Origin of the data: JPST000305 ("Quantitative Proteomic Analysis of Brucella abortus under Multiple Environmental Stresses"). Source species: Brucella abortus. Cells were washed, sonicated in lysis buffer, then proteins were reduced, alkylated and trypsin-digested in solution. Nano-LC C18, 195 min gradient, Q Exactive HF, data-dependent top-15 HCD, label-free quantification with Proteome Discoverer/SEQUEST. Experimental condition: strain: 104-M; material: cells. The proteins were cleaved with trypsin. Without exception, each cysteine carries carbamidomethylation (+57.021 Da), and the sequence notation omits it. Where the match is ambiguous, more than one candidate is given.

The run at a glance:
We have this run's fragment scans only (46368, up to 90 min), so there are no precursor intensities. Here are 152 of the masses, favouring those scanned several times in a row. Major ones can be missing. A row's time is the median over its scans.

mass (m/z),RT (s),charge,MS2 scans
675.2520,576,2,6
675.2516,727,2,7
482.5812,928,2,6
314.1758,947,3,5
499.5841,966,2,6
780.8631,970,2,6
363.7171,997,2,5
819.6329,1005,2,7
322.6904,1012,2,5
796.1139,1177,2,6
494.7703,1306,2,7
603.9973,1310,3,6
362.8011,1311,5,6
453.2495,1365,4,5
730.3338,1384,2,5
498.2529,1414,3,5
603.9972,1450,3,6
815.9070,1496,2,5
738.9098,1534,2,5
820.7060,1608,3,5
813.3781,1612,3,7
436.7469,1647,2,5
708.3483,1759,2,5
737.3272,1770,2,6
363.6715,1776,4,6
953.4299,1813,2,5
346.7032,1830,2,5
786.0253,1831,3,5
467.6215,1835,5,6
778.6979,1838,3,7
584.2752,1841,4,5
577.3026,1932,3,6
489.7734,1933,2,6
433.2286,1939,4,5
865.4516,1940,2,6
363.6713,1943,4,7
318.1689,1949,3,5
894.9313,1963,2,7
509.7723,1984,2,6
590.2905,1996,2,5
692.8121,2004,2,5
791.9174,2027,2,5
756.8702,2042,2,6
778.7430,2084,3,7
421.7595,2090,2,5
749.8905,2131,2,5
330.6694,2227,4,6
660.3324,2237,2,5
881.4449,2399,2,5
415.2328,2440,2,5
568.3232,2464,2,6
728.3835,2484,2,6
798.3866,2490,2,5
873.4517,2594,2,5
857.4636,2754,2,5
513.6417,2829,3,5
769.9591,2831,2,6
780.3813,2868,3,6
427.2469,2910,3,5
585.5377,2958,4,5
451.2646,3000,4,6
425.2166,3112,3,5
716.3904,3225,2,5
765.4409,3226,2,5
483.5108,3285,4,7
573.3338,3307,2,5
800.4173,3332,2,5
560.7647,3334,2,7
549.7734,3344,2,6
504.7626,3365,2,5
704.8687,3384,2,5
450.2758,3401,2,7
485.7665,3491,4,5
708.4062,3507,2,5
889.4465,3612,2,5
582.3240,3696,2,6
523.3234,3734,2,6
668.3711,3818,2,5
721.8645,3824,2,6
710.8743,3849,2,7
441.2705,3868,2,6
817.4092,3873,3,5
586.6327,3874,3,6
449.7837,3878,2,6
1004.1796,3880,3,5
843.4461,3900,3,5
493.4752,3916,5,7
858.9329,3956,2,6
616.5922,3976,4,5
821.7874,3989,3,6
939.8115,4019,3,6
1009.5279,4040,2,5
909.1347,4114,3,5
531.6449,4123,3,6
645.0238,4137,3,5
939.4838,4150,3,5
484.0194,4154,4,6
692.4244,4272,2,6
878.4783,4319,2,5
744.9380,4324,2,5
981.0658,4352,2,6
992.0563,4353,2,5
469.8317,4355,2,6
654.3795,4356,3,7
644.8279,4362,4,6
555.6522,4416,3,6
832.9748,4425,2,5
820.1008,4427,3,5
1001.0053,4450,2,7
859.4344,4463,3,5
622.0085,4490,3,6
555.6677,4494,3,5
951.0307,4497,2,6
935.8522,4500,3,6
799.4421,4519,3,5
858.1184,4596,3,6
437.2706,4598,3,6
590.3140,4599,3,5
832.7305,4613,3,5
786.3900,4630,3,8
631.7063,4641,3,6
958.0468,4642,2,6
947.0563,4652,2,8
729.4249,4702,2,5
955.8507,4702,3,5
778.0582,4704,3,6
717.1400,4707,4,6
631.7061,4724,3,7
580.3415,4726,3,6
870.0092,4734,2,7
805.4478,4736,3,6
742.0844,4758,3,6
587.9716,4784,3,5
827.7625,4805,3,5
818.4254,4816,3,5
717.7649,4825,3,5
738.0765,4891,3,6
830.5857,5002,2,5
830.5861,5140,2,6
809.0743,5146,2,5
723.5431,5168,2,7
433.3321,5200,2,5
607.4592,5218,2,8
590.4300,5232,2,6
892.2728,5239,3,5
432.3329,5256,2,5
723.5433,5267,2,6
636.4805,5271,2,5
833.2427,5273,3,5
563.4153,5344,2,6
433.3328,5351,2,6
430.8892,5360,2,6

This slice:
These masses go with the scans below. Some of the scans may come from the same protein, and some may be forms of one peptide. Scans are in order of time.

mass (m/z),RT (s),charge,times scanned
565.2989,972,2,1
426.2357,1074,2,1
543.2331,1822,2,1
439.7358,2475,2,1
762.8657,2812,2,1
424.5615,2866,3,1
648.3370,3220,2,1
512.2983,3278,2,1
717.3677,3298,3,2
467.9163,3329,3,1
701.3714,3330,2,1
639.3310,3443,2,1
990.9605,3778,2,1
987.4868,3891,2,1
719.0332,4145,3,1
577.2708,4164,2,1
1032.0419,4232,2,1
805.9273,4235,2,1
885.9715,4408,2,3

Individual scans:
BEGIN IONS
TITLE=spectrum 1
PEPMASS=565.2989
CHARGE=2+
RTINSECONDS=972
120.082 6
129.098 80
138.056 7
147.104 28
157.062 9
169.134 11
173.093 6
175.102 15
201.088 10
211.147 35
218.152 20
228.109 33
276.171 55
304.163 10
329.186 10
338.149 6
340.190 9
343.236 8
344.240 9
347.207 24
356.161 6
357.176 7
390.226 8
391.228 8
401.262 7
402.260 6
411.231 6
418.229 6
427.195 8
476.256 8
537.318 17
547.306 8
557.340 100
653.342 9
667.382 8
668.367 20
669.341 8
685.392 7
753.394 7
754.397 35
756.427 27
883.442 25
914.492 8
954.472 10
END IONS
Explained peaks:
218.152: y_2
557.340: y_5
685.392: y_6
756.427: y_7
914.492: y_9
329.186: y_3-H2O
667.382: y_6-H2O
668.367: y_6-NH3
356.161: b_5-H2O
427.195: b_6-H2O
340.190: int(PIE)
Proposed peptide: AGSGTAQPIEAK
Chance of being right: 90%
Also possible: none
Protein: IbpA, 16 kDa heat shock protein A (ibpA, Q57A32)

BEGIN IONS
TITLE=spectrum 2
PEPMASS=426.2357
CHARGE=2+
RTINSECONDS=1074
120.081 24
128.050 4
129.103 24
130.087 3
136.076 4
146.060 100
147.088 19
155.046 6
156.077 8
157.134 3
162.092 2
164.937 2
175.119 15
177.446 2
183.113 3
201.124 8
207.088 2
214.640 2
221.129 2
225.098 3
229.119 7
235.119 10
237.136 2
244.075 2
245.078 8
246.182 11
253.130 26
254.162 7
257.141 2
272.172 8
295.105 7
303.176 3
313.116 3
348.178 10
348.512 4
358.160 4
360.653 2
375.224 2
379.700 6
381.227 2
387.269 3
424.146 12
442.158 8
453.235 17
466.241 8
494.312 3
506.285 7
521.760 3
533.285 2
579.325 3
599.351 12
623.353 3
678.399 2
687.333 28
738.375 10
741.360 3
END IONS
Explained peaks:
156.077: y_1
253.130: y_2
381.227: y_3
494.312: y_4
623.353: y_5
738.375: y_6
229.119: b_2
358.160: b_3
599.351: b_5
235.119: y_2-H2O
303.176: y_5-H2O^2+
453.235: b_4-H2O
201.124: a_2
Proposed peptide: LDELKPH
Chance of being right: 99%
Also possible: none
Protein: Hypothetical spermidine/putrescine ABC transporter, periplasmic spermidine/putrescine-binding protein (BruAb2_0855, Q577D8)

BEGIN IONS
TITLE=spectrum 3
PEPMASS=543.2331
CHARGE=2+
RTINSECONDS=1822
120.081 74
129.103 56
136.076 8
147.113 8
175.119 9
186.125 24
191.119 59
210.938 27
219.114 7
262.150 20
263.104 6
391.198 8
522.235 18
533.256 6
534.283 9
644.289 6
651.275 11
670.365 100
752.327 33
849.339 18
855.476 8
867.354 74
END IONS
Explained peaks:
175.119: y_1
262.150: y_2
391.198: y_3
522.235: y_4
651.275: y_5
752.327: y_6
867.354: y_7
219.114: b_2
849.339: y_7-H2O
191.119: a_2
263.104: int(FD)
120.081: immonium F
Proposed peptide: AFDTEMESR
Chance of being right: 99%
Also possible: none
Protein: Bifunctional adenosylcobalamin biosynthesis protein (cobU, Q57CJ0)

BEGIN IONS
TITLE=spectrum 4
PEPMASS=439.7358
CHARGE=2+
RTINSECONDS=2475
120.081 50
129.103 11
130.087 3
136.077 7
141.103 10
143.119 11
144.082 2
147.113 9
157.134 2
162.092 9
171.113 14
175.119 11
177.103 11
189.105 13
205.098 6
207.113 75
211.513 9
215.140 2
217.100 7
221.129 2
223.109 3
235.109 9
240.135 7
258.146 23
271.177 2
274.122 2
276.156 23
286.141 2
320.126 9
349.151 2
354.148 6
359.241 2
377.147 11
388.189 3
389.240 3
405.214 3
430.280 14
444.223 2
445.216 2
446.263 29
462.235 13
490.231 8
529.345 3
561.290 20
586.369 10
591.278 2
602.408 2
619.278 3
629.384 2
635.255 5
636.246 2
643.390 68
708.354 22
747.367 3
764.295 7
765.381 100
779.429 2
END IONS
Explained peaks:
147.113: y_1
276.156: y_2
389.240: y_3
446.263: y_4
561.290: y_5
708.354: y_6
765.381: y_7
171.113: b_2
490.231: b_5
129.103: y_1-H2O
130.087: y_1-NH3
258.146: y_2-H2O
747.367: y_7-H2O
143.119: a_2
462.235: a_5
177.103: int(GF-CO)
205.098: int(GF)
286.141: int(DGI)
320.126: int(GFD)
377.147: int(GFDG)
120.081: immonium F
Proposed peptide: IGFDGIEK
Chance of being right: 99%
Also possible: none
Protein: IolE protein (iolE, Q578K0)
Probably mixed in: SFGGVAALR, 2+, precursor 439.25. Ions: y_1 175.119, b_2 235.109, b_4 349.151, y_3 359.241, y_4 430.280, y_5 529.345, y_6 586.369, y_7 643.390

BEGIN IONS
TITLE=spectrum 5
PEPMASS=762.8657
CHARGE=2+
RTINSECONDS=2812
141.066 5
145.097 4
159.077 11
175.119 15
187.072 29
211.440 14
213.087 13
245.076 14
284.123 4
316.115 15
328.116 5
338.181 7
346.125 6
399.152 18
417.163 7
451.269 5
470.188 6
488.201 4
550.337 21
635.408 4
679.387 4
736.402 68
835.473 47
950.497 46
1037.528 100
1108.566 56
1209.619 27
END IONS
Explained peaks:
175.119: y_1
338.181: y_2
451.269: y_3
550.337: y_4
736.402: y_6
835.473: y_7
950.497: y_8
1037.528: y_9
1108.566: y_10
1209.619: y_11
187.072: b_2
316.115: b_3
417.163: b_4
488.201: b_5
399.152: b_4-H2O
470.188: b_5-H2O
159.077: a_2
245.076: int(DE)
328.116: int(DET-H2O)
346.125: int(DET)
Proposed peptide: ADETASDVGEVLYR
Chance of being right: 99%
Also possible: none
Protein: IbpA, 16 kDa heat shock protein A (ibpA, Q57A32)

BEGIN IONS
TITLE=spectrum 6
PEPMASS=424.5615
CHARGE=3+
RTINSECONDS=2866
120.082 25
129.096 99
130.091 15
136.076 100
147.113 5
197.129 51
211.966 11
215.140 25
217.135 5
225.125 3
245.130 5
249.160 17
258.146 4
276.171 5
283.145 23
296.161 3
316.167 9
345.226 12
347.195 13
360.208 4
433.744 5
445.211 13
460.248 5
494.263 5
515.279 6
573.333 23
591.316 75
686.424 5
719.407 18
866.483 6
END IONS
Explained peaks:
147.113: y_1
347.195: y_3
494.263: y_4
591.316: y_5
296.161: y_5^2+
719.407: y_6
360.208: y_6^2+
866.483: y_7
433.744: y_7^2+
515.279: y_8^2+
258.146: y_2-H2O
225.125: b_2-H2O
215.140: a_2
217.135: int(PF-CO)
245.130: int(PF)
276.171: int(FK)
316.167: int(PFA)
445.211: int(PFAE)
120.082: immonium F
136.076: immonium Y
Proposed peptide: EIYFKPFAEK
Chance of being right: 99%
Also possible: none
Protein: Hypothetical spermidine/putrescine ABC transporter, periplasmic spermidine/putrescine-binding protein (BruAb2_0855, Q577D8)

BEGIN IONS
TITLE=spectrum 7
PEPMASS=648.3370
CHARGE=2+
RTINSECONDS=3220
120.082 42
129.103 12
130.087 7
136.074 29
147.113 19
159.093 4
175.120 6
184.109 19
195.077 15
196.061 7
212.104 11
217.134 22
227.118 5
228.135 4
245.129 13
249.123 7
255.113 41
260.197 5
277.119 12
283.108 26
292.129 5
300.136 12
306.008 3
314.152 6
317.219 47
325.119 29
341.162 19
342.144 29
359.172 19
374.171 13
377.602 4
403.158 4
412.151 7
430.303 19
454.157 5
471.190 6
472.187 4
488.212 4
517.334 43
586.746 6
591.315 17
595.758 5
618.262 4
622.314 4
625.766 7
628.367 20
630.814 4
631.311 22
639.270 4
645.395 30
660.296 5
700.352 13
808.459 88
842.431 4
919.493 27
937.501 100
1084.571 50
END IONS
Explained peaks:
147.113: y_1
260.197: y_2
317.219: y_3
430.303: y_4
517.334: y_5
645.395: y_6
808.459: y_7
937.501: y_8
1084.571: y_9
591.315: y_10^2+
212.104: b_2
359.172: b_3
488.212: b_4
129.103: y_1-H2O
130.087: y_1-NH3
628.367: y_6-NH3
919.493: y_8-H2O
195.077: b_2-NH3
341.162: b_3-H2O
342.144: b_3-NH3
471.190: b_4-NH3
184.109: a_2
217.134: int(PF-CO)
245.129: int(PF)
249.123: int(FE-CO)
277.119: int(FE)
292.129: int(YQ)
374.171: int(PFE)
120.082: immonium F
136.074: immonium Y
Proposed peptide: NPFEYQSLGLK
Chance of being right: 99%
Also possible: none
Protein: IolE protein (iolE, Q578K0)

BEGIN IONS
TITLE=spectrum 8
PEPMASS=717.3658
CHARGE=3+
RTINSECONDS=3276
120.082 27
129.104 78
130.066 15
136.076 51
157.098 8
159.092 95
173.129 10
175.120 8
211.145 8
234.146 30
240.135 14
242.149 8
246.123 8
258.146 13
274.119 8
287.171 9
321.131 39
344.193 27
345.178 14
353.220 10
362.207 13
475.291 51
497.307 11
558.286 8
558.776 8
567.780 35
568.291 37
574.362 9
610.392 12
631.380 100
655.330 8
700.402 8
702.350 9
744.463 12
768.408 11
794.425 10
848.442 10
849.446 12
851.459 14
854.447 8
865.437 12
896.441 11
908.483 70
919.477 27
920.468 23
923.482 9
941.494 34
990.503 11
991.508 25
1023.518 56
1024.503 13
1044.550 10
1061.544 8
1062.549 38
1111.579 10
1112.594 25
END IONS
Explained peaks:
234.146: y_2
362.207: y_3
475.291: y_4
574.362: y_5
631.380: y_6
794.425: y_7
851.459: y_8
908.483: y_9
1023.518: y_10
287.171: b_3
497.307: b_5
610.392: b_6
854.447: b_8
941.494: b_9
129.104: y_1-H2O
344.193: y_3-H2O
345.178: y_3-NH3
923.482: b_9-H2O
211.145: int(PL)
242.149: int(IQ)
246.123: int(SW-CO)
274.119: int(SW)
655.330: int(PLLDES)
136.076: immonium Y
159.092: immonium W
Proposed peptide: TGKPLLDESWDGGYGVIQSK
Chance of being right: 99%
Also possible: none
Protein: Hypothetical spermidine/putrescine ABC transporter, periplasmic spermidine/putrescine-binding protein (BruAb2_0855, Q577D8)
Probably mixed in: GVTLAAASTLDGDLK, 2+, precursor 716.39. Ions: b_2 157.098, b_3 258.146, y_8 848.442, y_9 919.477, y_11 1061.544

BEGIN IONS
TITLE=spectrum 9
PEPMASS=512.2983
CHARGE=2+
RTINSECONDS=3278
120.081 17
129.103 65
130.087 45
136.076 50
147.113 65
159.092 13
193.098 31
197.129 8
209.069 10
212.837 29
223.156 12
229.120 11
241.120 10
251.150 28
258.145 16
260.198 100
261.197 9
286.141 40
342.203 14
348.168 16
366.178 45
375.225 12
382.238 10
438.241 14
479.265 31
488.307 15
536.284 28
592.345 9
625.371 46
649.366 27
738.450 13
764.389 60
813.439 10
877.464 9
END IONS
Explained peaks:
147.113: y_1
260.198: y_2
375.225: y_3
488.307: y_4
625.371: y_5
738.450: y_6
286.141: b_3
536.284: b_5
649.366: b_6
764.389: b_7
877.464: b_8
129.103: y_1-H2O
130.087: y_1-NH3
258.145: a_3
223.156: int(LH-CO)
229.120: int(ID)
251.150: int(LH)
342.203: int(IDL)
366.178: int(HID)
479.265: int(LHID)
Proposed peptide: N[Deamidated]GLLHIDLK
Chance of being right: 98%
Also possible: none
Protein: IbpA, 16 kDa heat shock protein A (ibpA, Q57A32)

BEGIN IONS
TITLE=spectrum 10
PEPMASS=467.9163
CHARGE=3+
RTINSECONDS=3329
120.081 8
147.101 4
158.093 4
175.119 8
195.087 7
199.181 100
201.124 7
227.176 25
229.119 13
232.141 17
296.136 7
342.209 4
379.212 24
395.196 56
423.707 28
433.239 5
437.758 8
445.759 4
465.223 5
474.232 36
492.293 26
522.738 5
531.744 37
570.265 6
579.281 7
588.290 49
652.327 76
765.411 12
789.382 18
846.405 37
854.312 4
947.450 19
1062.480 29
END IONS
Explained peaks:
175.119: y_1
232.141: y_2
379.212: y_3
492.293: y_4
652.327: y_5
789.382: y_6
395.196: y_6^2+
846.405: y_7
423.707: y_7^2+
947.450: y_8
474.232: y_8^2+
1062.480: y_9
531.744: y_9^2+
588.290: y_10^2+
227.176: b_2
158.093: y_1-NH3
465.223: y_8-H2O^2+
522.738: y_9-H2O^2+
579.281: y_10-H2O^2+
199.181: a_2
195.087: int(GH)
201.124: int(LD-CO)
229.119: int(LD)
296.136: int(TGH)
120.081: immonium F
Proposed peptide: LLLDTGHCLFGR
Chance of being right: 99%
Also possible: none
Protein: IolE protein (iolE, Q578K0)

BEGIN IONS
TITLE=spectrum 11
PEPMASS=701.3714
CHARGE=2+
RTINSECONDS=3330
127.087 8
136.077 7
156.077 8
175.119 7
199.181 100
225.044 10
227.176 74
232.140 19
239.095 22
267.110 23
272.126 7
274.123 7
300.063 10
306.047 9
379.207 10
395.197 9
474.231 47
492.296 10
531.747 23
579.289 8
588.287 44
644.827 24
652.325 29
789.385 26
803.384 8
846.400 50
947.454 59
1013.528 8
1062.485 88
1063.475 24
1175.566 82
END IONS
The same neutral mass as scan 10, in a different charge state and at about the same time. The peaks in common include scan 10's y_6, y_6^2+, y_7, y_8, y_8^2+, y_9, y_9^2+ and y_10^2+.
Explained peaks:
175.119: y_1
232.140: y_2
379.207: y_3
492.296: y_4
652.325: y_5
789.385: y_6
395.197: y_6^2+
846.400: y_7
947.454: y_8
474.231: y_8^2+
1062.485: y_9
531.747: y_9^2+
1175.566: y_10
588.287: y_10^2+
644.827: y_11^2+
227.176: b_2
579.289: y_10-H2O^2+
199.181: a_2
274.123: int(CL)
Proposed peptide: LLLDTGHCLFGR
Chance of being right: 99%
Also possible: none
Protein: IolE protein (iolE, Q578K0)

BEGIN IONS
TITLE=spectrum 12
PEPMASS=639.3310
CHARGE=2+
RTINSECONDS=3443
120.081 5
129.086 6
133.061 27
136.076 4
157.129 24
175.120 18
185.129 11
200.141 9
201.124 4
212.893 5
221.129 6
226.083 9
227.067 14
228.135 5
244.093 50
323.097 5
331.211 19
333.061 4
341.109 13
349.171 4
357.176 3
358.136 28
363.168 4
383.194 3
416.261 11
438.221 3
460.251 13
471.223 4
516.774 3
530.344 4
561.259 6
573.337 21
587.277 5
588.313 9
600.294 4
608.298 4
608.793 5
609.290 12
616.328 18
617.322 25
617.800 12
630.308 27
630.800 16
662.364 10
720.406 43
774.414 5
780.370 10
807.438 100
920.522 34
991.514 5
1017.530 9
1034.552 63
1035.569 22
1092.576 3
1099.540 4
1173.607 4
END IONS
Explained peaks:
175.120: y_1
331.211: y_3
460.251: y_4
573.337: y_5
720.406: y_6
807.438: y_7
920.522: y_8
1034.552: y_9
244.093: b_2
358.136: b_3
471.223: b_4
1017.530: y_9-NH3
226.083: b_2-H2O
227.067: b_2-NH3
341.109: b_3-NH3
200.141: int(NL-CO)
201.124: int(LS)
228.135: int(NL)
120.081: immonium F
Proposed peptide: DQNLSFLEGVR
Chance of being right: 99%
Also possible: none
Protein: IolE protein (iolE, Q578K0)

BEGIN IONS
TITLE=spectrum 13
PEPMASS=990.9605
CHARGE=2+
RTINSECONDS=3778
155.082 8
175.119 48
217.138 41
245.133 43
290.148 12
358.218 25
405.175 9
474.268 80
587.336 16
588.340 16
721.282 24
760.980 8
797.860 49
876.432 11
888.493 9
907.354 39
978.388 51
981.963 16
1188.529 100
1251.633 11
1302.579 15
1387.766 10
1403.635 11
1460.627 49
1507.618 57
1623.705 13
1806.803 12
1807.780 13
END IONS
Explained peaks:
175.119: y_1
290.148: y_2
405.175: y_3
721.282: y_6
907.354: y_7
978.388: y_8
1188.529: y_10
1302.579: y_11
1403.635: y_12
1460.627: y_13
1623.705: y_14
245.133: b_2
358.218: b_3
1806.803: b_16
217.138: a_2
981.963: p-H2O^2+
Proposed peptide: MILYGTNPIAWSNDDDR
Chance of being right: 99%
Also possible: none
Protein: IolE protein (iolE, Q578K0)

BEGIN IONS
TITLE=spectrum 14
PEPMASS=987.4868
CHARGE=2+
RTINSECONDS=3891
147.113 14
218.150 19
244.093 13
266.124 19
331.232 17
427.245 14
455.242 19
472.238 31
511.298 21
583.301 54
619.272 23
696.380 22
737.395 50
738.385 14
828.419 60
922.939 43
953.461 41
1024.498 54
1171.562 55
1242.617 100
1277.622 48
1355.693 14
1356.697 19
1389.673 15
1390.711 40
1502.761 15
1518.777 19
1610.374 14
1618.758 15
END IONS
Explained peaks:
147.113: y_1
511.298: y_4
737.395: y_6
953.461: y_8
1024.498: y_9
1171.562: y_10
1242.617: y_11
1355.693: y_12
1502.761: y_13
244.093: b_3
619.272: b_6
266.124: int(HQ)
1356.697: y_12 iso1
Proposed peptide: DAGLDFIAFASEPEHQVK
Chance of being right: 99%
Also possible: none
Protein: Hypothetical spermidine/putrescine ABC transporter, periplasmic spermidine/putrescine-binding protein (BruAb2_0855, Q577D8)
Probably mixed in: GFIHQISDESGLDELLAK, 2+, precursor 986.51. Ions: y_2 218.150, y_3 331.232, b_4 455.242, b_5 583.301, b_6 696.380

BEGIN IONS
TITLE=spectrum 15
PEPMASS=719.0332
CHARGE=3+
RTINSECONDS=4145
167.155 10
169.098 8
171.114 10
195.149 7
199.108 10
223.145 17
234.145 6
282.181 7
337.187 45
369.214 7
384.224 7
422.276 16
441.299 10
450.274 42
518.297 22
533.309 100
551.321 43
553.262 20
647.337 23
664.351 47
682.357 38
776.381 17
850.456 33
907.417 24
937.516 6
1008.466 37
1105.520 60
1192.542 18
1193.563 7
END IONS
Explained peaks: none
Proposed peptide: not identified

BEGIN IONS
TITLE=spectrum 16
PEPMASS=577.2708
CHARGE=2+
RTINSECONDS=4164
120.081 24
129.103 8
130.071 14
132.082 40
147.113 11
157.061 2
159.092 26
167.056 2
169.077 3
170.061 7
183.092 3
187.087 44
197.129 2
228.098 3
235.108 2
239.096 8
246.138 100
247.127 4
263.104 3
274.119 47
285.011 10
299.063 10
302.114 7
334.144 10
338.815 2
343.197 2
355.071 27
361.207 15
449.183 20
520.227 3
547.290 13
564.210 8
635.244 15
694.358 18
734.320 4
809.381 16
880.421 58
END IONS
Explained peaks:
147.113: y_1
361.207: y_3
547.290: y_4
694.358: y_5
809.381: y_6
880.421: y_7
274.119: b_2
129.103: y_1-H2O
343.197: y_3-H2O
449.183: int(DFW)
564.210: int(DFWD)
120.081: immonium F
159.092: immonium W
Proposed peptide: SWADFWDVK
Chance of being right: 99%
Also possible: none
Protein: Hypothetical spermidine/putrescine ABC transporter, periplasmic spermidine/putrescine-binding protein (BruAb2_0855, Q577D8)

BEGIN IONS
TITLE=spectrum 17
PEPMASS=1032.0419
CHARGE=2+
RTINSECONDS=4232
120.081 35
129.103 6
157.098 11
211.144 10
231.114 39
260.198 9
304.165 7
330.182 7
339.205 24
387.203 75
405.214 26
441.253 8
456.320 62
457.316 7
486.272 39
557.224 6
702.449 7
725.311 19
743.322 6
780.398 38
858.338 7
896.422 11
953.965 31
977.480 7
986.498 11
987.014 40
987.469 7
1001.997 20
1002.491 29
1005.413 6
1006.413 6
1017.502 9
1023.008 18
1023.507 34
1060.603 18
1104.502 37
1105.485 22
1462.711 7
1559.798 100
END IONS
Explained peaks:
260.198: y_2
456.320: y_4
702.449: y_6
1060.603: y_10
1559.798: y_15
780.398: y_15^2+
157.098: b_2
304.165: b_3
405.214: b_4
387.203: b_4-H2O
486.272: b_5-H2O
129.103: a_2
557.224: int(PGDTEG)
120.081: immonium F
Proposed peptide: GVFTVPGDTEGSVDFVPVLK
Chance of being right: 85%
Also possible: other (prob. 15%)
Protein: IolE protein (iolE, Q578K0)

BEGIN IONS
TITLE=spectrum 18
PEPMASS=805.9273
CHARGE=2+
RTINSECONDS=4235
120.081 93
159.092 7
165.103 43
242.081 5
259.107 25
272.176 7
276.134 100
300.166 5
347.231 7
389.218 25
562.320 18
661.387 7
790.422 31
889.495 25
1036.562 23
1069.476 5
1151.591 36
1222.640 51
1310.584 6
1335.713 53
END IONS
Explained peaks:
347.231: y_3
562.320: y_6
661.387: y_7
790.422: y_8
889.495: y_9
1036.562: y_10
1151.591: y_11
1222.640: y_12
1335.713: y_13
276.134: b_2
389.218: b_3
259.107: b_2-NH3
120.081: immonium F
Proposed peptide: FQLADFVEVSGASLK
Chance of being right: 99%
Also possible: none
Protein: IbpA, 16 kDa heat shock protein A (ibpA, Q57A32)

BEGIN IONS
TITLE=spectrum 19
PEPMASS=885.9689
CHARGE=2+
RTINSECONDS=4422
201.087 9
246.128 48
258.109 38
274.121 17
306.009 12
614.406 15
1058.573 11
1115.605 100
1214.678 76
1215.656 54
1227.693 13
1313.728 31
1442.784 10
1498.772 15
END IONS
Explained peaks:
614.406: y_6
1058.573: y_10
1115.605: y_11
1214.678: y_12
1313.728: y_13
1442.784: y_14
201.087: b_2
258.109: b_3
Proposed peptide: AEGAEVVGSLEDALALAR
Chance of being right: 90%
Also possible: none
Protein: Dihydrofolate reductase (folA, Q57CB0)

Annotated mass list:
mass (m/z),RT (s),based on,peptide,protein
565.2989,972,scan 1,AGSGTAQPIEAK,ibpA
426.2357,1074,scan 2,LDELKPH,"Hypothetical spermidine/putrescine ABC transporter, periplasmic spermidine/putrescine-binding protein (Q577D8)"
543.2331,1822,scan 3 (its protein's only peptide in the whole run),AFDTEMESR,cobU (rests on one peptide)
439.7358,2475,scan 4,IGFDGIEK,iolE
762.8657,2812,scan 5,ADETASDVGEVLYR,ibpA
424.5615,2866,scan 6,EIYFKPFAEK,"Hypothetical spermidine/putrescine ABC transporter, periplasmic spermidine/putrescine-binding protein (Q577D8)"
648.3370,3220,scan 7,NPFEYQSLGLK,iolE
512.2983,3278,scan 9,N[Deamidated]GLLHIDLK,ibpA
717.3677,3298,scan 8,TGKPLLDESWDGGYGVIQSK,"Hypothetical spermidine/putrescine ABC transporter, periplasmic spermidine/putrescine-binding protein (Q577D8)"
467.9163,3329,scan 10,LLLDTGHCLFGR,iolE
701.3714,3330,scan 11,LLLDTGHCLFGR,iolE
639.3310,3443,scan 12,DQNLSFLEGVR,iolE
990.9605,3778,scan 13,MILYGTNPIAWSNDDDR,iolE
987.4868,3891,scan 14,DAGLDFIAFASEPEHQVK,"Hypothetical spermidine/putrescine ABC transporter, periplasmic spermidine/putrescine-binding protein (Q577D8)"
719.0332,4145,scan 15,unlabelled,-
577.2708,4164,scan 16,SWADFWDVK,"Hypothetical spermidine/putrescine ABC transporter, periplasmic spermidine/putrescine-binding protein (Q577D8)"
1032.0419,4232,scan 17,GVFTVPGDTEGSVDFVPVLK,iolE
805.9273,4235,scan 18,FQLADFVEVSGASLK,ibpA
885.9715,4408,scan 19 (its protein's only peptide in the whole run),AEGAEVVGSLEDALALAR,folA (rests on one peptide)

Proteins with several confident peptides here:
- Scans 1, 5, 9 and 18: 4 peptides of IbpA, 16 kDa heat shock protein A (ibpA, Q57A32). These scans cover residues 78-91, 102-125 and 142-153 of its 156 residues.
- Scans 2, 6, 8, 14 and 16: 5 peptides of Hypothetical spermidine/putrescine ABC transporter, periplasmic spermidine/putrescine-binding protein (BruAb2_0855, Q577D8). These scans cover residues 43-72, 145-153, 200-206 and 270-287 of its 348 residues.
- Scans 4, 7, 10, 11, 12, 13 and 17: 6 peptides of IolE protein (iolE, Q578K0). These scans cover residues 1-17, 35-42, 178-189, 221-231, 233-252 and 275-285 of its 300 residues.